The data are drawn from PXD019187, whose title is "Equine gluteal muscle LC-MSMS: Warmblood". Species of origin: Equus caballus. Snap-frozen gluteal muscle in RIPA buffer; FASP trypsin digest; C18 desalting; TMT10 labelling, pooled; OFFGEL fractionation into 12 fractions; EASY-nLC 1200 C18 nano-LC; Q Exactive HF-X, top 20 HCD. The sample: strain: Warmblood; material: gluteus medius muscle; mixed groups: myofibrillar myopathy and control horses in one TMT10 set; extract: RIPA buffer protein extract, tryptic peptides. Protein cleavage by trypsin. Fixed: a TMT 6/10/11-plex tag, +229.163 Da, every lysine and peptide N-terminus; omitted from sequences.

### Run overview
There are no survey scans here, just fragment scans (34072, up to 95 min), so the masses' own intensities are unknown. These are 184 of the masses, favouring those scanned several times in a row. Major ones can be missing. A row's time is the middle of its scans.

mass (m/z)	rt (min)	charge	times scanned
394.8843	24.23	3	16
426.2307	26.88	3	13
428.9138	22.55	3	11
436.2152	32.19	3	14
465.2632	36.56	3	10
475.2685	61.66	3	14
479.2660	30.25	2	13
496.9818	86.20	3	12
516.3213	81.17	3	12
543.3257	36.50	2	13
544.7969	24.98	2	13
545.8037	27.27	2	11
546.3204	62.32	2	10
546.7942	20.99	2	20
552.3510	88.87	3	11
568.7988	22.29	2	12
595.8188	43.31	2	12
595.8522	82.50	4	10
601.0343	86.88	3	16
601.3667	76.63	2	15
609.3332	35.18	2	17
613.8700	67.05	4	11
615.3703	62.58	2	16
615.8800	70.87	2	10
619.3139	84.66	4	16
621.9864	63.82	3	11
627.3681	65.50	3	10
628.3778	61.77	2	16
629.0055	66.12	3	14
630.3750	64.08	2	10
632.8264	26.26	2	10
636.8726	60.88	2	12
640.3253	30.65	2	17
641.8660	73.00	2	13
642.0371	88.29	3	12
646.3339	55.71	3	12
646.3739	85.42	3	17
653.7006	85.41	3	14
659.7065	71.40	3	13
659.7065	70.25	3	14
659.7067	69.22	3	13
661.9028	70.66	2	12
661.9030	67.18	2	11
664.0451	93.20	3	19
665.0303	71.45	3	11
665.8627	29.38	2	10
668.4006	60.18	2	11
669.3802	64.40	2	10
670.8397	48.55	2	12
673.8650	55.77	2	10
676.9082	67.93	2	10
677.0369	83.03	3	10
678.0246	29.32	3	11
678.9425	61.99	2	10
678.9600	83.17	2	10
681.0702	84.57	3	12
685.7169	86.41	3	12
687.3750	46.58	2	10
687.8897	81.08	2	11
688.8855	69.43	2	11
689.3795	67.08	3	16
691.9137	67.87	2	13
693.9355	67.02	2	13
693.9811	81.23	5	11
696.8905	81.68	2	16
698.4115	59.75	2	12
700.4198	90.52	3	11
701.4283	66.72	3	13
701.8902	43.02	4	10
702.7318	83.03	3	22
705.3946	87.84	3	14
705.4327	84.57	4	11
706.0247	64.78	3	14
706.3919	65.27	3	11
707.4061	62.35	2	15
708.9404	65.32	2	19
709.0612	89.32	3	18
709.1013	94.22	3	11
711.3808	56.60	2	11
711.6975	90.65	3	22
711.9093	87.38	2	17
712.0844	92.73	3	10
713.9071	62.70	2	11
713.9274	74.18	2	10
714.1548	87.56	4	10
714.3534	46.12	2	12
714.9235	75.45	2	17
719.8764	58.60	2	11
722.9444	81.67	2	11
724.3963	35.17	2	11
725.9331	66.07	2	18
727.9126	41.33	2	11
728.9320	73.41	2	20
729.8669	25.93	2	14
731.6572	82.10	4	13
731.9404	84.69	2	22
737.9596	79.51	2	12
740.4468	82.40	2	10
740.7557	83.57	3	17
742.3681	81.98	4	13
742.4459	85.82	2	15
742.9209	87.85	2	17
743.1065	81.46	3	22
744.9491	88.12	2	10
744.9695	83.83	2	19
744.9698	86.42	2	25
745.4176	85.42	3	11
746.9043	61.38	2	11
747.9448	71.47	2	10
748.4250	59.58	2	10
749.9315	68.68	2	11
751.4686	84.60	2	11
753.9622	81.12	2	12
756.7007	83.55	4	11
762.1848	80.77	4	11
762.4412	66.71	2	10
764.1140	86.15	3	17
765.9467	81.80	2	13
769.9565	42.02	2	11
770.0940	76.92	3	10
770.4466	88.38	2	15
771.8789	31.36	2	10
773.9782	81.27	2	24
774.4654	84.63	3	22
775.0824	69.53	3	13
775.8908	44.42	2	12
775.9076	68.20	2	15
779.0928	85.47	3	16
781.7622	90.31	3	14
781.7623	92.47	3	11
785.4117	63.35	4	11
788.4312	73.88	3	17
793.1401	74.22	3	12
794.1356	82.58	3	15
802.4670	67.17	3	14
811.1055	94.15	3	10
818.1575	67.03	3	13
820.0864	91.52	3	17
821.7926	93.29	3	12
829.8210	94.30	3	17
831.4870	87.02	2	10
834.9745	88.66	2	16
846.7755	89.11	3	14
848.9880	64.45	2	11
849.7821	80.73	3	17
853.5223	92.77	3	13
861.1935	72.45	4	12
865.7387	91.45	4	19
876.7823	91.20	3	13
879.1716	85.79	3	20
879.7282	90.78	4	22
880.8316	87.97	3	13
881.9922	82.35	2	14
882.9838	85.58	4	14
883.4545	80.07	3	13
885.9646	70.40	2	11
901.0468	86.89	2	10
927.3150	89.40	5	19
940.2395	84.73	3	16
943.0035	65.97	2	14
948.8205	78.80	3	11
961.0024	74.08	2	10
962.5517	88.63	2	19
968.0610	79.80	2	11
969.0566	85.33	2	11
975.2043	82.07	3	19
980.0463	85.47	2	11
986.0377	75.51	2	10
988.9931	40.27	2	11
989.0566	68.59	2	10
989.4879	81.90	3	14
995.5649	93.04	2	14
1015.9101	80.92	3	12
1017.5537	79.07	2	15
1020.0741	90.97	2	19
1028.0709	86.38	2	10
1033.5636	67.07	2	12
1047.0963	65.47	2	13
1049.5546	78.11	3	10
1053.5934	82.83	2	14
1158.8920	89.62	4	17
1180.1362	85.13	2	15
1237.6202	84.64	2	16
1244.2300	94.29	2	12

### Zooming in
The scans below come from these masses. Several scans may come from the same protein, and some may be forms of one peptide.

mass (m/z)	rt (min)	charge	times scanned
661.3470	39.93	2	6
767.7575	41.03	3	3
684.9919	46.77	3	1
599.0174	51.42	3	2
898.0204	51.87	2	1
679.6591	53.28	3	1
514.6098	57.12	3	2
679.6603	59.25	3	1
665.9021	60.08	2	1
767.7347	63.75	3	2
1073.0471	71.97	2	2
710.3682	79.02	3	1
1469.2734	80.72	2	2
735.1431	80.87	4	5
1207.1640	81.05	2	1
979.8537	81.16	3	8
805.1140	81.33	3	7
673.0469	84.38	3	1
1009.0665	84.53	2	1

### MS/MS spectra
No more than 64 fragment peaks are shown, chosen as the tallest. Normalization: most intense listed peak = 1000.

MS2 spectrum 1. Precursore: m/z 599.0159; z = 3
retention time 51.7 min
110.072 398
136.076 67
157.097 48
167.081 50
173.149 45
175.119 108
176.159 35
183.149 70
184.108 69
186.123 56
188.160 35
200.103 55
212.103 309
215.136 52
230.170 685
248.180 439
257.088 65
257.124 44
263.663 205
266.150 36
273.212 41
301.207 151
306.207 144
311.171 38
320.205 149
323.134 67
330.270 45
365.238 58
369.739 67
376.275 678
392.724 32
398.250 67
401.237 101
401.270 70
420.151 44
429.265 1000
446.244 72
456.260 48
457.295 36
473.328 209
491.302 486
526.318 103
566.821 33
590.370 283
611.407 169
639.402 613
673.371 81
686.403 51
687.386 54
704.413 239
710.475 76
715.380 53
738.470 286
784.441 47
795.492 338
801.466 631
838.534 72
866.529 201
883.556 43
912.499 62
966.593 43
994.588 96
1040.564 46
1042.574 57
Identified fragments: 157.097: internal VG, 184.108: internal PN-CO, 200.103: internal AQ, 212.103: internal PN, 230.170: whole tag, 257.124: internal GAQ, 273.212: a1, 301.207: b1, 311.171: internal PNV, 376.275: y1, 392.724: y5-NH3++, 401.237: y5++, 401.270: a2, 429.265: b2, 456.260: y6-H2O++, 491.302: y2, 526.318: b3, 590.370: y3, 611.407: a4, 639.402: b4, 686.403: y4-H2O, 687.386: y4-NH3, 704.413: y4, 710.475: a5, 738.470: b5, 784.441: y5-NH3, 795.492: b6, 801.466: y5, 838.534: a7, 866.529: b7, 912.499: y6-NH3, 966.593: a8, 994.588: b8, 1040.564: y8-NH3
Leading candidate: AQPLVGAQPNVDK
Estimated probability: 0.99
Protein: 2-oxoglutarate dehydrogenase complex component E1 (OGDH, F6WSE2)

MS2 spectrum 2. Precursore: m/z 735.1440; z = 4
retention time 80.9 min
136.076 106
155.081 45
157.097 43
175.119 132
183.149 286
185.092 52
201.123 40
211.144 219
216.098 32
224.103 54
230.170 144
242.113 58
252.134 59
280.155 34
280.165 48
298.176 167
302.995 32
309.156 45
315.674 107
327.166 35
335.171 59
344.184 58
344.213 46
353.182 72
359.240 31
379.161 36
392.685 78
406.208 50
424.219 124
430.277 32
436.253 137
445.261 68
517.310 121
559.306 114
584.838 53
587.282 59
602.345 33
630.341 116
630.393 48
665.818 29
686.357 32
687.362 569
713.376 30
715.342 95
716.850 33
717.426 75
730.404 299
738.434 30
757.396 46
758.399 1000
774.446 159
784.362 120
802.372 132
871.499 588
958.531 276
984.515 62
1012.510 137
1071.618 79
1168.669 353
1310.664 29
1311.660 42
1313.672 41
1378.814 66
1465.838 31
Identified fragments: 136.076: imm(Y), 155.081: internal PG, 157.097: internal SP-CO, 175.119: y1, 183.149: internal PL-CO, 185.092: internal SP, 201.123: internal LS, 211.144: internal PL, 216.098: internal TN, 224.103: internal SPG-H2O, 230.170: whole tag, 242.113: internal SPG, 252.134: internal PPG, 280.165: internal SPL-H2O, 298.176: internal SPL, 327.166: internal PGTA, 344.213: b1, 353.182: internal PPGT, 359.240: y3, 379.161: internal YQS, 424.219: internal PPGTA, 430.277: y4, 436.253: y9++, 445.261: b2, 517.310: y5, 559.306: b3, 584.838: y12++, 587.282: internal PPGTAY, 602.345: a4, 630.341: b4, 630.393: y6, 687.362: b5, 717.426: y7, 730.404: a6, 758.399: b6, 774.446: y8, 871.499: y9, 958.531: y10, 1071.618: y11, 1168.669: y12, 1378.814: y14, 1465.838: y15
Leading candidate: NTNAGAPPGTAYQSPLPLSPGSLSALAR
Estimated probability: 0.99
Protein: 2-oxoglutarate dehydrogenase complex component E1 (OGDH, F6WSE2)

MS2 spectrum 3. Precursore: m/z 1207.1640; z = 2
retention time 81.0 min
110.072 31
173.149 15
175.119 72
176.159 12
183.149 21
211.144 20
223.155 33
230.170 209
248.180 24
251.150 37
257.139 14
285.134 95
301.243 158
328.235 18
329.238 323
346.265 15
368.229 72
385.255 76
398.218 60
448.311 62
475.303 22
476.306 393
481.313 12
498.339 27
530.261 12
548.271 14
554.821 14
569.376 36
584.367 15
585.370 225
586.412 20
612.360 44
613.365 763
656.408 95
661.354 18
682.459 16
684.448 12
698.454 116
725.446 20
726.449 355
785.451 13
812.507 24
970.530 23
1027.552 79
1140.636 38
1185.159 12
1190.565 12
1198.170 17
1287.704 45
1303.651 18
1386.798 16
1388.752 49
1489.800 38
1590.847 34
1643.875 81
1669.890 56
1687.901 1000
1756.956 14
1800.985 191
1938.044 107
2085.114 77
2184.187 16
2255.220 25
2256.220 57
Identified fragments: 110.072: imm(H), 175.119: y1, 183.149: internal LP-CO, 211.144: internal LP, 223.155: internal HL-CO, 230.170: whole tag, 251.150: internal HL, 257.139: internal FH-CO, 285.134: internal FH, 301.243: a1, 329.238: b1, 368.229: y3-NH3, 385.255: y3, 398.218: internal FHL, 448.311: a2, 476.306: b2, 481.313: y4-NH3, 498.339: y4, 548.271: internal PTTTF, 569.376: y5, 585.370: a3, 613.365: b3, 656.408: y6, 661.354: internal PTTTFI, 698.454: a4, 726.449: b4, 785.451: y7, 970.530: y9, 1027.552: y10, 1140.636: y11, 1198.170: p-H2O++, 1287.704: y12, 1386.798: b10, 1388.752: y13, 1489.800: y14, 1590.847: y15, 1669.890: y16-H2O, 1687.901: y16, 1800.985: y17, 1938.044: y18, 2085.114: y19
Leading candidate: VFHLPTTTFIGGQESALPLR
Estimated probability: 0.99
Protein: 2-oxoglutarate dehydrogenase complex component E1 (OGDH, F6WSE2)

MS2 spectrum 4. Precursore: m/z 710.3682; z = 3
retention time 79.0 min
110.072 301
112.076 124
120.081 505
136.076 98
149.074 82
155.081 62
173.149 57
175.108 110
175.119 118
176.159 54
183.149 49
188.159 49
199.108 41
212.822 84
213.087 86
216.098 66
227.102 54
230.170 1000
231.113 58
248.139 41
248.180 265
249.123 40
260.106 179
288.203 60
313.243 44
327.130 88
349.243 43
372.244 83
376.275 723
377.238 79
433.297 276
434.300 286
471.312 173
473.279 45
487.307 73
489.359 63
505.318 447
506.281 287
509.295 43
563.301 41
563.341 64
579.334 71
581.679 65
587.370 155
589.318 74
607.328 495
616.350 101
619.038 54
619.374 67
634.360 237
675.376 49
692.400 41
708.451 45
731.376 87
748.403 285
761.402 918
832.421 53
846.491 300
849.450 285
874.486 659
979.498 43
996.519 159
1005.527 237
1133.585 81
Identified fragments: 120.081: imm(F), 155.081: internal PG, 199.108: internal TP, 216.098: internal TN, 230.170: whole tag, 231.113: internal FT-H2O, 249.123: internal FT, 260.106: internal MQ, 349.243: a1, 376.275: y1, 377.238: b1, 487.307: y2-H2O, 505.318: y2, 506.281: b2, 579.334: a3, 589.318: b3-H2O, 607.328: b3, 616.350: y3-H2O, 634.360: y3, 731.376: y4-NH3, 748.403: y4, 761.402: b5, 832.421: y5-NH3, 846.491: a6, 849.450: y5, 874.486: b6, 979.498: y6-NH3, 996.519: y6, 1005.527: b7, 1133.585: b8
Leading candidate: FETPGIMQFTNEEK
Estimated probability: 0.99
Protein: 2-oxoglutarate dehydrogenase complex component E1 (OGDH, F6WSE2)

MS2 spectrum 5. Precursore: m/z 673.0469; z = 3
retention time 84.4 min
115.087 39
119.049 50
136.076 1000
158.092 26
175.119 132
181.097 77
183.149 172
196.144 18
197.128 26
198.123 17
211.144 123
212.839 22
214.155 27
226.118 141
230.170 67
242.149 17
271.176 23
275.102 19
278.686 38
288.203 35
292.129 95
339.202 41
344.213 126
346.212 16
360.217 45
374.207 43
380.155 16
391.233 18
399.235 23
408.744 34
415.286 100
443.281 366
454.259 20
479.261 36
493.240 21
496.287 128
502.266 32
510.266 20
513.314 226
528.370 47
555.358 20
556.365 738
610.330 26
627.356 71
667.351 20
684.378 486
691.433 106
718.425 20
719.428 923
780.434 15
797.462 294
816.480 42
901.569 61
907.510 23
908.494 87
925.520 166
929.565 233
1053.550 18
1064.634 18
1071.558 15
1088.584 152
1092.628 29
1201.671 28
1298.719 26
Identified fragments: 136.076: imm(Y), 158.092: y1-NH3, 175.119: y1, 183.149: internal PL-CO, 198.123: internal PQ-CO, 211.144: internal PL, 214.155: internal QL-CO, 226.118: internal PQ, 230.170: whole tag, 242.149: internal QL, 271.176: y2-NH3, 288.203: y2, 292.129: internal YQ, 339.202: internal PQL, 344.213: b1, 374.207: internal LYP, 399.235: y7++, 415.286: a2, 443.281: b2, 496.287: y4-NH3, 502.266: internal PLYQ, 513.314: y4, 528.370: a3, 556.365: b3, 610.330: y5-NH3, 627.356: y5, 667.351: y6-NH3, 684.378: y6, 691.433: a4, 719.428: b4, 780.434: y7-NH3, 797.462: y7, 816.480: b5, 901.569: a6, 908.494: y8-NH3, 925.520: y8, 929.565: b6, 1064.634: a7, 1071.558: y9-NH3, 1088.584: y9, 1092.628: b7, 1201.671: y10, 1298.719: y11
Leading candidate: NVLYPLYQLGNPQLR
Estimated probability: 0.99
Protein: Large ribosomal subunit protein uL23m (A0A9L0SRM8)

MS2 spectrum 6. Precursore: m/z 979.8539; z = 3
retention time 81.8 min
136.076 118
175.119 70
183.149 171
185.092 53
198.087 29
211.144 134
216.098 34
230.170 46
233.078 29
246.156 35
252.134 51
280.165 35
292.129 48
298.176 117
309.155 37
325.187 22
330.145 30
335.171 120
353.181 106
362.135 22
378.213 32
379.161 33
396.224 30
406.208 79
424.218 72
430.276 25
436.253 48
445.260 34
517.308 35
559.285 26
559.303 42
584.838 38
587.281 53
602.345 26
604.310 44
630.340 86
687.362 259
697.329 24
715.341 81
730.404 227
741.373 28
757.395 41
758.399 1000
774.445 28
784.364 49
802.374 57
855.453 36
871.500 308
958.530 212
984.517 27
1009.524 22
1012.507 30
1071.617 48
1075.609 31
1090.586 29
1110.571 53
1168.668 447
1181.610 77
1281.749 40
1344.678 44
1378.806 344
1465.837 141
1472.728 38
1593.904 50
Same neutral mass as scan 2, in a different charge state. The peaks in common include that scan's y9, y9++, y10, y11, y12, y12++, y14 and y15.
Identified fragments: 136.076: imm(Y), 175.119: y1, 183.149: internal PL-CO, 185.092: internal SP, 198.087: internal TN-H2O, 211.144: internal PL, 216.098: internal TN, 230.170: whole tag, 246.156: y2, 252.134: internal PPG, 280.165: internal SPL-H2O, 292.129: internal YQ, 298.176: internal SPL, 353.181: internal PPGT, 379.161: internal YQS, 424.218: internal PPGTA, 430.276: y4, 436.253: y9++, 445.260: b2, 517.308: y5, 559.303: b3, 584.838: y12++, 587.281: internal PPGTAY, 602.345: a4, 630.340: b4, 687.362: b5, 730.404: a6, 741.373: b6-NH3, 758.399: b6, 774.445: y8, 855.453: b7, 871.500: y9, 958.530: y10, 1009.524: b9, 1071.617: y11, 1090.586: y22++, 1110.571: b10, 1168.668: y12, 1181.610: b11, 1281.749: y13, 1344.678: b12, 1378.806: y14, 1465.837: y15, 1472.728: b13, 1593.904: y16
Leading candidate: NTNAGAPPGTAYQSPLPLSPGSLSALAR
Estimated probability: 0.99
Protein: 2-oxoglutarate dehydrogenase complex component E1 (OGDH, F6WSE2)

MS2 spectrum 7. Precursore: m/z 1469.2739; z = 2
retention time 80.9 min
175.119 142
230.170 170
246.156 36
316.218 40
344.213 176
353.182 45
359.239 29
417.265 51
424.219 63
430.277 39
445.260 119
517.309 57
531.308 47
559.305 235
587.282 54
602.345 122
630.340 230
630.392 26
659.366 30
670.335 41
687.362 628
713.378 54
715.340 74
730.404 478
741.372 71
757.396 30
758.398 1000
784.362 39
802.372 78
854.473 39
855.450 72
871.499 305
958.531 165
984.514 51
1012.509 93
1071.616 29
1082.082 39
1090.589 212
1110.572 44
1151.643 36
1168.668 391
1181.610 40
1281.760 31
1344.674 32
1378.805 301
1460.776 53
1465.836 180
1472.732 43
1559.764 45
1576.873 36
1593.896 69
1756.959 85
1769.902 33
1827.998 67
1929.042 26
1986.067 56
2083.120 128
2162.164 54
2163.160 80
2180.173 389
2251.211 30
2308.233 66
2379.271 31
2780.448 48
Same neutral mass as scan 6, in a different charge state. The peaks in common include scan 6's y10, y11, y12, y13, y14, y15, y16 and y22++.
Identified fragments: 175.119: y1, 230.170: whole tag, 246.156: y2, 316.218: a1, 344.213: b1, 353.182: internal PPGT, 359.239: y3, 417.265: a2, 424.219: internal PPGTA, 430.277: y4, 445.260: b2, 517.309: y5, 531.308: a3, 559.305: b3, 587.282: internal PPGTAY, 602.345: a4, 630.340: b4, 630.392: y6, 659.366: a5, 670.335: b5-NH3, 687.362: b5, 730.404: a6, 741.372: b6-NH3, 758.398: b6, 854.473: y9-NH3, 855.450: b7, 871.499: y9, 958.531: y10, 1071.616: y11, 1082.082: y22-NH3++, 1090.589: y22++, 1110.572: b10, 1151.643: y12-NH3, 1168.668: y12, 1181.610: b11, 1281.760: y13, 1344.674: b12, 1378.805: y14, 1460.776: p-NH3++, 1465.836: y15, 1472.732: b13, 1559.764: b14, 1576.873: y16-NH3, 1593.896: y16, 1756.959: y17, 1769.902: b16, 1827.998: y18, 1929.042: y19, 1986.067: y20, 2083.120: y21, 2162.164: y22-H2O, 2163.160: y22-NH3, 2180.173: y22, 2251.211: y23, 2308.233: y24, 2379.271: y25
Leading candidate: NTNAGAPPGTAYQSPLPLSPGSLSALAR
Estimated probability: 0.99
Protein: 2-oxoglutarate dehydrogenase complex component E1 (OGDH, F6WSE2)

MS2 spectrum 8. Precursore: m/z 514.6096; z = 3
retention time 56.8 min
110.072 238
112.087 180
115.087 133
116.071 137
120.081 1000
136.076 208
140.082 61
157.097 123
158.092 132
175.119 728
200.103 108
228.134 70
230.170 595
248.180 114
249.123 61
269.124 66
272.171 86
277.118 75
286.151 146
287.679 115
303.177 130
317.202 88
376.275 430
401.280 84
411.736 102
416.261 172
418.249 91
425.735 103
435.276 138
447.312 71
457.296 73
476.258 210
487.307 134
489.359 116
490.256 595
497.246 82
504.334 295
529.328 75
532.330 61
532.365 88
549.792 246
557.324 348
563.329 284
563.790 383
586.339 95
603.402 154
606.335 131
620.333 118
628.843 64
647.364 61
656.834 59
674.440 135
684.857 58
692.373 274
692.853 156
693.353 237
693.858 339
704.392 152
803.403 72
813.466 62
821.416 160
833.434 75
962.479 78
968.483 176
Identified fragments: 112.087: imm(R-NH3), 120.081: imm(F), 158.092: y1-NH3, 175.119: y1, 230.170: whole tag, 249.123: internal FE-CO, 277.118: internal FE, 286.151: y2-NH3, 287.679: b3++, 303.177: y2, 317.202: b1, 416.261: y3, 418.249: b2, 425.735: b5++, 490.256: b6++, 557.324: b3-NH3, 563.329: y4, 563.790: b7++, 620.333: b8++, 692.373: y5, 704.392: b4-NH3, 803.403: y6-H2O, 821.416: y6, 833.434: b5-NH3, 962.479: b6-NH3, 968.483: y7
Leading candidate: STRFEEFLQR
Estimated probability: 0.99
Protein: 2-oxoglutarate dehydrogenase complex component E1 (OGDH, F6WSE2)

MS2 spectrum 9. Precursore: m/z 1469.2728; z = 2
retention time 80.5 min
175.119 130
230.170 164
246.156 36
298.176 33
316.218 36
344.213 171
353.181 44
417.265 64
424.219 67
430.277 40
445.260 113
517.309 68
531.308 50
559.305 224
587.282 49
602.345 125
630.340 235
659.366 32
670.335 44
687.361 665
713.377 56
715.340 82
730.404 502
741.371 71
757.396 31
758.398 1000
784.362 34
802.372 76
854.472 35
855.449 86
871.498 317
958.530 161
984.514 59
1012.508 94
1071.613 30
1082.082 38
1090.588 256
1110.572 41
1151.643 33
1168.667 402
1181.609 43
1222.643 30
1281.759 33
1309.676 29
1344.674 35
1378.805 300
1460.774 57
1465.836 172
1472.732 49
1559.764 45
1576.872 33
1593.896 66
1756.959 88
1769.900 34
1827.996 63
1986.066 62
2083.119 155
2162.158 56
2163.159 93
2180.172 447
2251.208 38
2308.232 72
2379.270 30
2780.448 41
The same precursor as scan 7 and at about the same time. Recurring here: scan 7's y18, y20, y21, y22, y22++, y23, y24 and y25.
Identified fragments: 175.119: y1, 230.170: whole tag, 246.156: y2, 298.176: internal SPL, 316.218: a1, 344.213: b1, 353.181: internal PPGT, 417.265: a2, 424.219: internal PPGTA, 430.277: y4, 445.260: b2, 517.309: y5, 531.308: a3, 559.305: b3, 587.282: internal PPGTAY, 602.345: a4, 630.340: b4, 659.366: a5, 670.335: b5-NH3, 687.361: b5, 730.404: a6, 741.371: b6-NH3, 758.398: b6, 854.472: y9-NH3, 855.449: b7, 871.498: y9, 958.530: y10, 1071.613: y11, 1082.082: y22-NH3++, 1090.588: y22++, 1110.572: b10, 1151.643: y12-NH3, 1168.667: y12, 1181.609: b11, 1281.759: y13, 1344.674: b12, 1378.805: y14, 1460.774: p-NH3++, 1465.836: y15, 1472.732: b13, 1559.764: b14, 1576.872: y16-NH3, 1593.896: y16, 1756.959: y17, 1769.900: b16, 1827.996: y18, 1986.066: y20, 2083.119: y21, 2162.158: y22-H2O, 2163.159: y22-NH3, 2180.172: y22, 2251.208: y23, 2308.232: y24, 2379.270: y25
Leading candidate: NTNAGAPPGTAYQSPLPLSPGSLSALAR
Estimated probability: 0.99
Protein: 2-oxoglutarate dehydrogenase complex component E1 (OGDH, F6WSE2)

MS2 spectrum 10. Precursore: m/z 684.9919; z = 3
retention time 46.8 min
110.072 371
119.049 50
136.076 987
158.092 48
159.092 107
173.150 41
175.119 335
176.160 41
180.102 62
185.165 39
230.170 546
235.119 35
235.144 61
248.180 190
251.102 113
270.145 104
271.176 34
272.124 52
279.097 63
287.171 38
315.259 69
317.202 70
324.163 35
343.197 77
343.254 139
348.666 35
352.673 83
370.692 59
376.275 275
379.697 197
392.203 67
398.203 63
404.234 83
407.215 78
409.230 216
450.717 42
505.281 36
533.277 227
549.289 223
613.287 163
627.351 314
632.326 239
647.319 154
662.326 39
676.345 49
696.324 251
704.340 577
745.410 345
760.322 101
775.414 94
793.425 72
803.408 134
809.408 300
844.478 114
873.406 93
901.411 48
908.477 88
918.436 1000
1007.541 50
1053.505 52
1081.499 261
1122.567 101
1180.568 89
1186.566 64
Identified fragments: 110.072: imm(H), 136.076: imm(Y), 158.092: y1-NH3, 175.119: y1, 230.170: whole tag, 235.119: internal PH, 251.102: internal DY-CO, 272.124: internal GVD, 279.097: internal DY, 317.202: b1, 392.203: y3-NH3, 404.234: b2, 409.230: y3, 505.281: a3, 533.277: b3, 549.289: y5-CH4SO, 613.287: y5, 647.319: b4, 676.345: a5, 696.324: y6-CH4SO, 704.340: b5, 760.322: y6, 775.414: a6, 803.408: b6, 809.408: y7-CH4SO, 873.406: y7, 901.411: b7-NH3, 908.477: y8-CH4SO, 918.436: b7, 1053.505: a8, 1081.499: b8, 1180.568: b9, 1186.566: y10-CH4SO
Leading candidate: SSENGVDYVIM[Oxidation]GM[Oxidation]PHR
Estimated probability: 0.99
Protein: 2-oxoglutarate dehydrogenase complex component E1 (OGDH, F6WSE2)

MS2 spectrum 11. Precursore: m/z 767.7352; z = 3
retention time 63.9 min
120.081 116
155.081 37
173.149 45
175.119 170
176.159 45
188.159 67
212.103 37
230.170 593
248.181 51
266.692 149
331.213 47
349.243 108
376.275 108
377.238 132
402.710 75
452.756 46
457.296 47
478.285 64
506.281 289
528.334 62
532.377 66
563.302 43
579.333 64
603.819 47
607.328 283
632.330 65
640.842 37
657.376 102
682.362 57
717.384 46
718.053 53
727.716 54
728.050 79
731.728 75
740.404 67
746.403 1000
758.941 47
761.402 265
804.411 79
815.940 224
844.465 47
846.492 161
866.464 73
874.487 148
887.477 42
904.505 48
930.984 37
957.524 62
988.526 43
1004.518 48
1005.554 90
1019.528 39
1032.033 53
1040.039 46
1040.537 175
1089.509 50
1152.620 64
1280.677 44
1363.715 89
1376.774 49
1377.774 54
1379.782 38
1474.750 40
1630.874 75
Relative to scan 4, this peptide measures about 172.10 Da heavier. The peaks in common include scan 4's b1, b2, b3, b5 and b6.
Identified fragments: 120.081: imm(F), 175.119: y1, 230.170: whole tag, 266.692: y2++, 331.213: y3++, 349.243: a1, 377.238: b1, 452.756: y5++, 478.285: a2, 506.281: b2, 532.377: y2, 579.333: a3, 607.328: b3, 632.330: y8-NH3++, 640.842: y8++, 746.403: p-CH4SO+++, 761.402: b5, 846.492: a6, 874.487: b6, 887.477: y5-NH3, 904.505: y5, 957.524: b7-CH4SO, 988.526: y6-NH3, 1005.554: y6, 1152.620: y7, 1280.677: y8, 1363.715: y9-CH4SO, 1630.874: y12-CH4SO
Leading candidate: FETPGIM[Oxidation]QFTNEEKR
Estimated probability: 0.99
Protein: 2-oxoglutarate dehydrogenase complex component E1 (OGDH, F6WSE2)

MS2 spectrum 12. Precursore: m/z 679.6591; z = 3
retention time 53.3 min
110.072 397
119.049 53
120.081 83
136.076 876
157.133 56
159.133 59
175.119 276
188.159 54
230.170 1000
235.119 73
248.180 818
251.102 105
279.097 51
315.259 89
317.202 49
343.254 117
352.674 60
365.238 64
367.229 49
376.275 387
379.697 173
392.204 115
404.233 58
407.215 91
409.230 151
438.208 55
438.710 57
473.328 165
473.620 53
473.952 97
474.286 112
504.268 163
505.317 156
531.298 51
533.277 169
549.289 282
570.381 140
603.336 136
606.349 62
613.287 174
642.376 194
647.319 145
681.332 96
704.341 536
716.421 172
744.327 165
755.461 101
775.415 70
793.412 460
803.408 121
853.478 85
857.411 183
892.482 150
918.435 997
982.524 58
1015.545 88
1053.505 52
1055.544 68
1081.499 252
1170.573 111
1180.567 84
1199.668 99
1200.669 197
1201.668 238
Relative to scan 10, the neutral mass is about 16.00 Da lighter. Recurring here: that scan's b5, b6, b7, b8, b9, y1, y3 and y5. Shifted by that mass: scan 10's y6 to 744.327, y7 to 857.411.
Identified fragments: 110.072: imm(H), 136.076: imm(Y), 175.119: y1, 230.170: whole tag, 317.202: b1, 392.204: y3-NH3, 404.233: b2, 409.230: y3, 533.277: b3, 549.289: y5-CH4SO, 613.287: y5, 647.319: b4, 704.341: b5, 744.327: y6, 775.415: a6, 793.412: y7-CH4SO, 803.408: b6, 857.411: y7, 892.482: y8-CH4SO, 918.435: b7, 1053.505: a8, 1055.544: y9-CH4SO, 1081.499: b8, 1170.573: y10-CH4SO, 1180.567: b9
Leading candidate: SSENGVDYVIMGM[Oxidation]PHR
Estimated probability: 0.98
Protein: 2-oxoglutarate dehydrogenase complex component E1 (OGDH, F6WSE2)

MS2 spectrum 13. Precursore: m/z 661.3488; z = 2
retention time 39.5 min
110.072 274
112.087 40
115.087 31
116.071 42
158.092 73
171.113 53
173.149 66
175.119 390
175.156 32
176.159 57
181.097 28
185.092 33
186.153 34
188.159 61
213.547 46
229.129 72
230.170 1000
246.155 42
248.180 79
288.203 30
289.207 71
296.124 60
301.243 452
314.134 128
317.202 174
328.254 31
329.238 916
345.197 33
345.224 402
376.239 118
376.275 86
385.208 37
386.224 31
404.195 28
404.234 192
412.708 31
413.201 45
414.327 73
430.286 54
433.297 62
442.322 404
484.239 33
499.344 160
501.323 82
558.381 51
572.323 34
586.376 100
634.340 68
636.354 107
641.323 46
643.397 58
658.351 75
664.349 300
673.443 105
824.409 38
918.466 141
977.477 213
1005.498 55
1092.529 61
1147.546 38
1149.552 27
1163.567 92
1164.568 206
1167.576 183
Identified fragments: 112.087: imm(R-NH3), 158.092: y1-NH3, 175.119: y1, 229.129: y2-NH3, 230.170: whole tag, 246.155: y2, 289.207: a1, 296.124: internal PTD-H2O, 314.134: internal PTD, 317.202: b1, 345.224: y3, 376.239: a2, 386.224: b2-H2O, 404.234: b2, 413.201: internal PTDV, 484.239: internal PTDVA, 636.354: a4, 641.323: y6-NH3, 658.351: y6, 664.349: b4, 918.466: y8, 977.477: b7, 1005.498: y9
Leading candidate: SSPYPTDVAR
Estimated probability: 0.99
Protein: 2-oxoglutarate dehydrogenase complex component E1 (OGDH, F6WSE2)

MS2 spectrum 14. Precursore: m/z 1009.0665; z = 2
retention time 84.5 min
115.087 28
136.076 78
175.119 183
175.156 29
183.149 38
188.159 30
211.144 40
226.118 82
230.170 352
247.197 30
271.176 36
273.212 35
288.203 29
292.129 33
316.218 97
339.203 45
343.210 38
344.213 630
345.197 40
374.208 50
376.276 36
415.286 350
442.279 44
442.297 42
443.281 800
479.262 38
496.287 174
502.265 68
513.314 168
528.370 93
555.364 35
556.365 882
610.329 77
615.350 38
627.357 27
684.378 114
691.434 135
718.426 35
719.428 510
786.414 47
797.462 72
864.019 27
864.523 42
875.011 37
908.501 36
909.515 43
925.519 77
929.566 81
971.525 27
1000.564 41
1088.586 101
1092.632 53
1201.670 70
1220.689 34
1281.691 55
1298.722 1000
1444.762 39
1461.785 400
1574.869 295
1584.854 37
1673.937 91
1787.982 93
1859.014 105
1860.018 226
Same neutral mass as scan 5, in a different charge state and at about the same time. Shared peaks include that scan's y4, y5, y6, y7, y8, y9, y10 and y11.
Identified fragments: 136.076: imm(Y), 175.119: y1, 183.149: internal PL-CO, 211.144: internal PL, 226.118: internal PQ, 230.170: whole tag, 271.176: y2-NH3, 288.203: y2, 292.129: internal YQ, 316.218: a1, 339.203: internal PQL, 344.213: b1, 374.208: internal LYP, 415.286: a2, 443.281: b2, 496.287: y4-NH3, 502.265: internal PLYQ, 513.314: y4, 528.370: a3, 556.365: b3, 610.329: y5-NH3, 615.350: internal PLYQL, 627.357: y5, 684.378: y6, 691.434: a4, 719.428: b4, 797.462: y7, 908.501: y8-NH3, 925.519: y8, 929.566: b6, 1000.564: p-NH3++, 1088.586: y9, 1092.632: b7, 1201.670: y10, 1220.689: b8, 1281.691: y11-NH3, 1298.722: y11, 1444.762: y12-NH3, 1461.785: y12, 1574.869: y13, 1584.854: b12-NH3, 1673.937: y14
Leading candidate: NVLYPLYQLGNPQLR
Estimated probability: 0.99
Protein: Large ribosomal subunit protein uL23m (A0A9L0SRM8)

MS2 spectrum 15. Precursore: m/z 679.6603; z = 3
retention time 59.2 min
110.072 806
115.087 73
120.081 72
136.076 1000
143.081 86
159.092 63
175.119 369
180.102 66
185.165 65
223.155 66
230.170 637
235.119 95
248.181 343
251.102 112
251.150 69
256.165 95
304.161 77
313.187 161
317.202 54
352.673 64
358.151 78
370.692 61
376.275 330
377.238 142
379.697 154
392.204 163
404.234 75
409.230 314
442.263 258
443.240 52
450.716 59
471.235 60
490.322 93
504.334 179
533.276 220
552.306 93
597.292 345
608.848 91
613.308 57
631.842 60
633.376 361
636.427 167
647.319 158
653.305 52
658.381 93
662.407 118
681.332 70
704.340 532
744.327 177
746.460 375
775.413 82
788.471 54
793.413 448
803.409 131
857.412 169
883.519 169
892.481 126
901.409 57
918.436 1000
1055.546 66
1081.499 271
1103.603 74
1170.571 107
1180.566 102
The same precursor as scan 12, but 6 min later. A modification may sit on another residue here, which would move the fragments between the two sites. The peaks in common include that scan's b6, b7, b8, b9, y1, y3, y6 and y7.
Identified fragments: 110.072: imm(H), 136.076: imm(Y), 175.119: y1, 230.170: whole tag, 235.119: internal PH, 317.202: b1, 392.204: y3-NH3, 404.234: b2, 409.230: y3, 533.276: b3, 597.292: y5, 647.319: b4, 704.340: b5, 744.327: y6, 775.413: a6, 793.413: y7-CH4SO, 803.409: b6, 857.412: y7, 892.481: y8-CH4SO, 901.409: b7-NH3, 918.436: b7, 1055.546: y9-CH4SO, 1081.499: b8, 1170.571: y10-CH4SO, 1180.566: b9
Leading candidate: SSENGVDYVIM[Oxidation]GMPHR
Estimated probability: 0.95
Protein: 2-oxoglutarate dehydrogenase complex component E1 (OGDH, F6WSE2)

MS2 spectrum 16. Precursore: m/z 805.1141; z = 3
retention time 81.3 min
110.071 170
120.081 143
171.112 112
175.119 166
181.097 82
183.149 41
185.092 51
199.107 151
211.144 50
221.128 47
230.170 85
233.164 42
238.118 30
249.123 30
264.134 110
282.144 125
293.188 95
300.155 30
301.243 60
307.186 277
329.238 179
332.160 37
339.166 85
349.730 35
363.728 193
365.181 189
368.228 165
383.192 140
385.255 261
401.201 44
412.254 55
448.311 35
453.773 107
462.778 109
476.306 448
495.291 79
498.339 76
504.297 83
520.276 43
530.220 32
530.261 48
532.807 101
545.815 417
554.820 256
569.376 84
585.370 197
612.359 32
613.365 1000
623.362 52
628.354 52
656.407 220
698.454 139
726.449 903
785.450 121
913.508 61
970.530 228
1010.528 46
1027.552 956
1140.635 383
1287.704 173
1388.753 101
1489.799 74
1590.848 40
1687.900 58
Same neutral mass as scan 3, at another charge and at about the same time. Recurring here: scan 3's y9, y10, y11, y12, y13, y14, y15 and y16.
Identified fragments: 110.071: imm(H), 120.081: imm(F), 171.112: internal IG, 175.119: y1, 181.097: internal PT-H2O, 183.149: internal LP-CO, 199.107: internal PT, 211.144: internal LP, 221.128: internal TF-CO, 230.170: whole tag, 249.123: internal TF, 282.144: internal PTT-H2O, 300.155: internal PTT, 301.243: a1, 307.186: b3++, 329.238: b1, 363.728: b4++, 368.228: y3-NH3, 385.255: y3, 401.201: internal PTTT, 412.254: b5++, 448.311: a2, 453.773: b6-H2O++, 462.778: b6++, 476.306: b2, 498.339: y4, 504.297: b7-H2O++, 554.820: b8-H2O++, 569.376: y5, 585.370: a3, 613.365: b3, 628.354: b9-H2O++, 656.407: y6, 698.454: a4, 726.449: b4, 785.450: y7, 913.508: y8, 970.530: y9, 1010.528: y10-NH3, 1027.552: y10, 1140.635: y11, 1287.704: y12, 1388.753: y13, 1489.799: y14, 1590.848: y15, 1687.900: y16
Leading candidate: VFHLPTTTFIGGQESALPLR
Estimated probability: 0.99
Protein: 2-oxoglutarate dehydrogenase complex component E1 (OGDH, F6WSE2)

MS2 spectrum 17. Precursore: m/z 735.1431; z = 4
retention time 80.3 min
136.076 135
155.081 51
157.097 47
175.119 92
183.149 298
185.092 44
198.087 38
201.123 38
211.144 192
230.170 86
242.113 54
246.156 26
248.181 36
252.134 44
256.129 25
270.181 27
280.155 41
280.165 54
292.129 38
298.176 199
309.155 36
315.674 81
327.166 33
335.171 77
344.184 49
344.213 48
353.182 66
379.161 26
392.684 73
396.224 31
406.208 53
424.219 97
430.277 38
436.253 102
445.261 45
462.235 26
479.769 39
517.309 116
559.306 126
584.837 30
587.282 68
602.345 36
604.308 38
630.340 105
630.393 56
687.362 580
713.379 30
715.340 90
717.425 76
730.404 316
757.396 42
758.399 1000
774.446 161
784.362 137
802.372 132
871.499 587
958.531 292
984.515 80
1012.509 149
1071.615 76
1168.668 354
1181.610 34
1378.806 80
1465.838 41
The same neutral mass as scan 6, at another charge. Shared peaks include that scan's y9, y9++, y10, y11, y12, y12++, y14 and y15.
Identified fragments: 136.076: imm(Y), 155.081: internal PG, 157.097: internal SP-CO, 175.119: y1, 183.149: internal PL-CO, 185.092: internal SP, 201.123: internal LS, 211.144: internal PL, 230.170: whole tag, 242.113: internal SPG, 246.156: y2, 252.134: internal PPG, 256.129: internal PGT, 280.165: internal SPL-H2O, 292.129: internal YQ, 298.176: internal SPL, 327.166: internal PGTA, 344.213: b1, 353.182: internal PPGT, 379.161: internal YQS, 424.219: internal PPGTA, 430.277: y4, 436.253: y9++, 445.261: b2, 479.769: y10++, 517.309: y5, 559.306: b3, 584.837: y12++, 587.282: internal PPGTAY, 602.345: a4, 630.340: b4, 630.393: y6, 687.362: b5, 717.425: y7, 730.404: a6, 758.399: b6, 774.446: y8, 871.499: y9, 958.531: y10, 1071.615: y11, 1168.668: y12, 1181.610: b11, 1378.806: y14, 1465.838: y15
Leading candidate: NTNAGAPPGTAYQSPLPLSPGSLSALAR
Estimated probability: 0.99
Protein: 2-oxoglutarate dehydrogenase complex component E1 (OGDH, F6WSE2)

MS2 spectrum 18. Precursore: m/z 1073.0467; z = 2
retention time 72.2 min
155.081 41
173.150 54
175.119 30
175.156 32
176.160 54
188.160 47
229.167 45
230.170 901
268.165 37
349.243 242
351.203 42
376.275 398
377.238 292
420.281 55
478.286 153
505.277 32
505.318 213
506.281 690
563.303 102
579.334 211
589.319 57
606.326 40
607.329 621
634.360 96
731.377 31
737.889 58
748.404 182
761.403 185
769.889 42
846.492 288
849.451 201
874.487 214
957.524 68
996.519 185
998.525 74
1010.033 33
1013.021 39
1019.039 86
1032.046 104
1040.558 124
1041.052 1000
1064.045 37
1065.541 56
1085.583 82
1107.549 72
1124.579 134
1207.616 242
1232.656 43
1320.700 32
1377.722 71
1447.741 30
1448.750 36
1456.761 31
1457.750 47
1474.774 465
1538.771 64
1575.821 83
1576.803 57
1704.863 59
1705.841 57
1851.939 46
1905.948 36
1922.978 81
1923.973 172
Against scan 4, this peptide measures about 16.00 Da heavier. Recurring here: scan 4's b5, b6, y1, y2, y3, y4, y5 and y6.
Identified fragments: 155.081: internal PG, 230.170: whole tag, 268.165: internal PGI, 349.243: a1, 376.275: y1, 377.238: b1, 478.286: a2, 505.318: y2, 506.281: b2, 579.334: a3, 589.319: b3-H2O, 607.329: b3, 634.360: y3, 731.377: y4-NH3, 737.889: y11-CH4SO++, 748.404: y4, 761.403: b5, 769.889: y11++, 846.492: a6, 849.451: y5, 874.487: b6, 957.524: b7-CH4SO, 996.519: y6, 1041.052: p-CH4SO++, 1064.045: p-H2O++, 1085.583: b8-CH4SO, 1107.549: y7-NH3, 1124.579: y7, 1207.616: y8-CH4SO, 1232.656: b9-CH4SO, 1320.700: y9-CH4SO, 1377.722: y10-CH4SO, 1447.741: b11-CH4SO, 1448.750: b11-CH4SO M+1, 1474.774: y11-CH4SO, 1538.771: y11, 1575.821: y12-CH4SO, 1704.863: y13-CH4SO
Leading candidate: FETPGIM[Oxidation]QFTNEEK
Estimated probability: 0.99
Protein: 2-oxoglutarate dehydrogenase complex component E1 (OGDH, F6WSE2)

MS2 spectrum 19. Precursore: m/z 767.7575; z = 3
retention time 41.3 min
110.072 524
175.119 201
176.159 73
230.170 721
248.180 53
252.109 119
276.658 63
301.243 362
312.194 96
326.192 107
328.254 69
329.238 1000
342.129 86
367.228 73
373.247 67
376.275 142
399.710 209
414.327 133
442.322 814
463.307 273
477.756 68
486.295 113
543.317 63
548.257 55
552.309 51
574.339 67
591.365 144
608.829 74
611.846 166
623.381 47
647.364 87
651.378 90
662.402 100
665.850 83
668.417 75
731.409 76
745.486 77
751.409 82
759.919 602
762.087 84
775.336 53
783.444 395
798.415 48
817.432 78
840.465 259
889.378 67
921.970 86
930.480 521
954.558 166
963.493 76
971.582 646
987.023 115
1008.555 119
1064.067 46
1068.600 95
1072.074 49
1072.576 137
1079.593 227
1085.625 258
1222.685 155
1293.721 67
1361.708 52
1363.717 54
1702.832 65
Identified fragments: 110.072: imm(H), 175.119: y1, 230.170: whole tag, 252.109: internal HN, 301.243: a1, 329.238: b1, 342.129: internal PED, 373.247: y4++, 414.327: a2, 442.322: b2, 486.295: y6++, 543.317: y7++, 608.829: b10++, 611.846: y8++, 647.364: y9++, 665.850: b11++, 668.417: b4, 731.409: y11++, 745.486: y4, 751.409: y12-NH3++, 759.919: y12++, 762.087: p-NH3+++, 783.444: b5, 817.432: y13++, 840.465: b6, 921.970: y15-NH3++, 930.480: y15++, 954.558: y6-NH3, 971.582: y6, 987.023: y16++, 1008.555: b8, 1068.600: y7-NH3, 1079.593: b9, 1085.625: y7, 1222.685: y8, 1293.721: y9
Leading candidate: VIPEDGPAAHNPENVKR
Estimated probability: 0.99
Protein: 2-oxoglutarate dehydrogenase complex component E1 (OGDH, F6WSE2)
Likely co-fragmented peptide: HQGVM[Oxidation]VGM[Oxidation]GQKDSYVGDEAQSK, charge 4, m/z 768.39; its peaks: 376.275: y1, 463.307: y2, 552.309: b3, 591.365: y3, 651.378: b4, 662.402: y4, 798.415: b5, 963.493: y7

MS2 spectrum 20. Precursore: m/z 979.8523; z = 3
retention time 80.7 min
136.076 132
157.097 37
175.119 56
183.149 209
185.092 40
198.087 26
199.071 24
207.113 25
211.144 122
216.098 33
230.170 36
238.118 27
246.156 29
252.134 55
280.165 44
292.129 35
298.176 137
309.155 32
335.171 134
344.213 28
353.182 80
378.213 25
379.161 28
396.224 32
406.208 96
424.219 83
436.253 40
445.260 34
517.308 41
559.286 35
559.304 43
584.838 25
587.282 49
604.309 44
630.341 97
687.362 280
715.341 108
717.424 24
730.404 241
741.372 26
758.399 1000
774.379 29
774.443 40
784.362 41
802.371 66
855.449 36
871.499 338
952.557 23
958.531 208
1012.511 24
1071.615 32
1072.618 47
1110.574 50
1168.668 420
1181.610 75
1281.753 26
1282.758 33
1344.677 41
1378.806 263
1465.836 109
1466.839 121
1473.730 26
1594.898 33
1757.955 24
The same neutral mass as scan 7, in a different charge state and at about the same time. The peaks in common include scan 7's y5, y9, y10, y11, y12, y13, y14 and y15.
Identified fragments: 136.076: imm(Y), 157.097: internal SP-CO, 175.119: y1, 183.149: internal PL-CO, 185.092: internal SP, 198.087: internal TN-H2O, 211.144: internal PL, 216.098: internal TN, 230.170: whole tag, 246.156: y2, 252.134: internal PPG, 280.165: internal SPL-H2O, 292.129: internal YQ, 298.176: internal SPL, 344.213: b1, 353.182: internal PPGT, 379.161: internal YQS, 424.219: internal PPGTA, 436.253: y9++, 445.260: b2, 517.308: y5, 559.304: b3, 584.838: y12++, 587.282: internal PPGTAY, 630.341: b4, 687.362: b5, 717.424: y7, 730.404: a6, 741.372: b6-NH3, 758.399: b6, 774.443: y8, 855.449: b7, 871.499: y9, 958.531: y10, 1071.615: y11, 1110.574: b10, 1168.668: y12, 1181.610: b11, 1281.753: y13, 1282.758: y13 M+1, 1344.677: b12, 1378.806: y14, 1465.836: y15, 1466.839: y15 M+1
Leading candidate: NTNAGAPPGTAYQSPLPLSPGSLSALAR
Estimated probability: 0.99
Protein: 2-oxoglutarate dehydrogenase complex component E1 (OGDH, F6WSE2)

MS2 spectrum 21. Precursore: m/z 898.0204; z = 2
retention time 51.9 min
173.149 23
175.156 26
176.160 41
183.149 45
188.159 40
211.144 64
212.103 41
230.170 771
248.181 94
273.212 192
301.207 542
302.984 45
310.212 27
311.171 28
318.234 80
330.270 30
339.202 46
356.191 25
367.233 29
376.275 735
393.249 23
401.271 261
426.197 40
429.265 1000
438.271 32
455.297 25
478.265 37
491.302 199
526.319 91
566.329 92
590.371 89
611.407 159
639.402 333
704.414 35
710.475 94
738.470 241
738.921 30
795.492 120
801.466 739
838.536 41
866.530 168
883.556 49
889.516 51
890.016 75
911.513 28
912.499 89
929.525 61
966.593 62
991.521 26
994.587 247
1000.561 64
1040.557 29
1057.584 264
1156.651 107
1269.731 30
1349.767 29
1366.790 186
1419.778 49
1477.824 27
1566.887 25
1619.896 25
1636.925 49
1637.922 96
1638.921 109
Same neutral mass as scan 1, at another charge and at about the same time. Shared peaks include that scan's b6, b7, b8, y1, y2, y3, y4 and y5.
Identified fragments: 183.149: internal PL-CO, 211.144: internal PL, 212.103: internal PN, 230.170: whole tag, 273.212: a1, 301.207: b1, 310.212: internal PLV, 311.171: internal PNV, 339.202: internal QPL, 356.191: internal VGAQ, 367.233: internal PLVG, 376.275: y1, 401.271: a2, 426.197: internal PNVD, 429.265: b2, 438.271: internal QPLV, 491.302: y2, 526.319: b3, 566.329: internal PLVGAQ, 590.371: y3, 611.407: a4, 639.402: b4, 704.414: y4, 710.475: a5, 738.470: b5, 738.921: y12-H2O++, 795.492: b6, 801.466: y5, 838.536: a7, 866.530: b7, 889.516: p-NH3++, 890.016: p-NH3++ M+1, 911.513: y6-H2O, 912.499: y6-NH3, 929.525: y6, 966.593: a8, 994.587: b8, 1000.561: y7, 1040.557: y8-NH3, 1057.584: y8, 1156.651: y9, 1269.731: y10, 1349.767: y11-NH3, 1366.790: y11, 1419.778: b12, 1477.824: y12-NH3
Leading candidate: AQPLVGAQPNVDK
Estimated probability: 0.99
Protein: 2-oxoglutarate dehydrogenase complex component E1 (OGDH, F6WSE2)

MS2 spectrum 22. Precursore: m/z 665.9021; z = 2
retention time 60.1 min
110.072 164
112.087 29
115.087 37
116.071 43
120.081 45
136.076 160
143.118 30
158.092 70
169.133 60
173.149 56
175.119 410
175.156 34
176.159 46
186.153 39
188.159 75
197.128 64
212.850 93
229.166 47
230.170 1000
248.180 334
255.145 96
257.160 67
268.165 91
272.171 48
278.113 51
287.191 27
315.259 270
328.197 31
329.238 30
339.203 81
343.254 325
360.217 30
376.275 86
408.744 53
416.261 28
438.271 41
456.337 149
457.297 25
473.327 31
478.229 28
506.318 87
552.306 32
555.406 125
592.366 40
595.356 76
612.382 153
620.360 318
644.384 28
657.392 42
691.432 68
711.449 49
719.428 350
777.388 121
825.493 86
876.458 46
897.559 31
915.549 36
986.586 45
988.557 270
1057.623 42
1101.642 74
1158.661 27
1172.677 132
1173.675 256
Identified fragments: 112.087: imm(R-NH3), 136.076: imm(Y), 158.092: y1-NH3, 169.133: internal VP-CO, 175.119: y1, 197.128: internal VP, 230.170: whole tag, 257.160: y2-NH3, 268.165: internal PVA, 278.113: internal YN, 315.259: a1, 328.197: y3-NH3, 339.203: internal PVAA, 343.254: b1, 416.261: y4, 438.271: internal PVAAV, 506.318: b2, 592.366: a3, 595.356: y6-NH3, 612.382: y6, 620.360: b3, 657.392: p-NH3++, 691.432: a4, 711.449: y7, 719.428: b4, 825.493: y8, 915.549: b6, 986.586: b7, 988.557: y9, 1057.623: b8
Leading candidate: IYNVPVAAVR
Estimated probability: 0.99
Protein: Large ribosomal subunit protein uL23m (A0A9L0SRM8)

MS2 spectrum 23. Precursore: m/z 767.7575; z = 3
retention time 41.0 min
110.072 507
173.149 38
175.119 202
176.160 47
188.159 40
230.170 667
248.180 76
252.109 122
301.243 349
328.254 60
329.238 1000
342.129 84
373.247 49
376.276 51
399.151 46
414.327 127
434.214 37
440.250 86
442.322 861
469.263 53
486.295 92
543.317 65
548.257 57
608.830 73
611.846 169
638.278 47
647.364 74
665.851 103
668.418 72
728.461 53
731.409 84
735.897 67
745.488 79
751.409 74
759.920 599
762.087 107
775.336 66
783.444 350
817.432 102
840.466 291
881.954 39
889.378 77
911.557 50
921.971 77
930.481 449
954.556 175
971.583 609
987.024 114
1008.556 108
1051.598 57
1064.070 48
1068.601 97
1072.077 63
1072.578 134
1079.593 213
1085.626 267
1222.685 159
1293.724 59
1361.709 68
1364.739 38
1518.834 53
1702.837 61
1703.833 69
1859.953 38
The same precursor as scan 19 and at about the same time. Shared peaks include scan 19's y8++, y9, y9++, y11++, y12++, y13++, y15++ and y16++.
Identified fragments: 110.072: imm(H), 175.119: y1, 230.170: whole tag, 252.109: internal HN, 301.243: a1, 329.238: b1, 342.129: internal PED, 373.247: y4++, 399.151: internal PEDG, 414.327: a2, 442.322: b2, 486.295: y6++, 543.317: y7++, 608.830: b10++, 611.846: y8++, 647.364: y9++, 665.851: b11++, 668.418: b4, 728.461: y4-NH3, 731.409: y11++, 745.488: y4, 751.409: y12-NH3++, 759.920: y12++, 762.087: p-NH3+++, 783.444: b5, 817.432: y13++, 840.466: b6, 881.954: y14++, 921.971: y15-NH3++, 930.481: y15++, 954.556: y6-NH3, 971.583: y6, 987.024: y16++, 1008.556: b8, 1051.598: a9, 1068.601: y7-NH3, 1079.593: b9, 1085.626: y7, 1222.685: y8, 1293.724: y9, 1518.834: y12, 1859.953: y15
Leading candidate: VIPEDGPAAHNPENVKR
Estimated probability: 0.99
Protein: 2-oxoglutarate dehydrogenase complex component E1 (OGDH, F6WSE2)

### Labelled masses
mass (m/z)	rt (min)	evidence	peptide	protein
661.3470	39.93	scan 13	SSPYPTDVAR	OGDH
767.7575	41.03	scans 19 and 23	VIPEDGPAAHNPENVKR	OGDH
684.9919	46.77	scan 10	SSENGVDYVIM[Oxidation]GM[Oxidation]PHR	OGDH
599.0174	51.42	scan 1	AQPLVGAQPNVDK	OGDH
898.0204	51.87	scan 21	AQPLVGAQPNVDK	OGDH
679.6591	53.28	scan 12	SSENGVDYVIMGM[Oxidation]PHR	OGDH
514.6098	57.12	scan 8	STRFEEFLQR	OGDH
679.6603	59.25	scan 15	SSENGVDYVIM[Oxidation]GMPHR	OGDH
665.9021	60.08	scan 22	IYNVPVAAVR	Large ribosomal subunit protein uL23m (A0A9L0SRM8)
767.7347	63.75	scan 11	FETPGIM[Oxidation]QFTNEEKR	OGDH
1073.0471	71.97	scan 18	FETPGIM[Oxidation]QFTNEEK	OGDH
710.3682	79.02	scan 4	FETPGIMQFTNEEK	OGDH
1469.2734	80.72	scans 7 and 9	NTNAGAPPGTAYQSPLPLSPGSLSALAR	OGDH
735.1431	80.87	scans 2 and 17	NTNAGAPPGTAYQSPLPLSPGSLSALAR	OGDH
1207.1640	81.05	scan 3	VFHLPTTTFIGGQESALPLR	OGDH
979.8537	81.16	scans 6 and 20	NTNAGAPPGTAYQSPLPLSPGSLSALAR	OGDH
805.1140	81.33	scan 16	VFHLPTTTFIGGQESALPLR	OGDH
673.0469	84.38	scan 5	NVLYPLYQLGNPQLR	Large ribosomal subunit protein uL23m (A0A9L0SRM8)
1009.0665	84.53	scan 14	NVLYPLYQLGNPQLR	Large ribosomal subunit protein uL23m (A0A9L0SRM8)

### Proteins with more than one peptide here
- Scans 1, 2, 3, 4, 6, 7, 8, 9, 10, 11, 12, 13, 15, 16, 17, 18, 19, 20, 21 and 23: 9 peptides of 2-oxoglutarate dehydrogenase complex component E1 (OGDH, F6WSE2). These scans cover residues 82-122, 214-233, 267-281, 290-299, 326-341, 486-495 and 913-929 of its 1052 residues.
- Scans 5, 14 and 22: 2 peptides of Large ribosomal subunit protein uL23m (A0A9L0SRM8). These scans cover residues 140-154 and 196-205 of its 290 residues.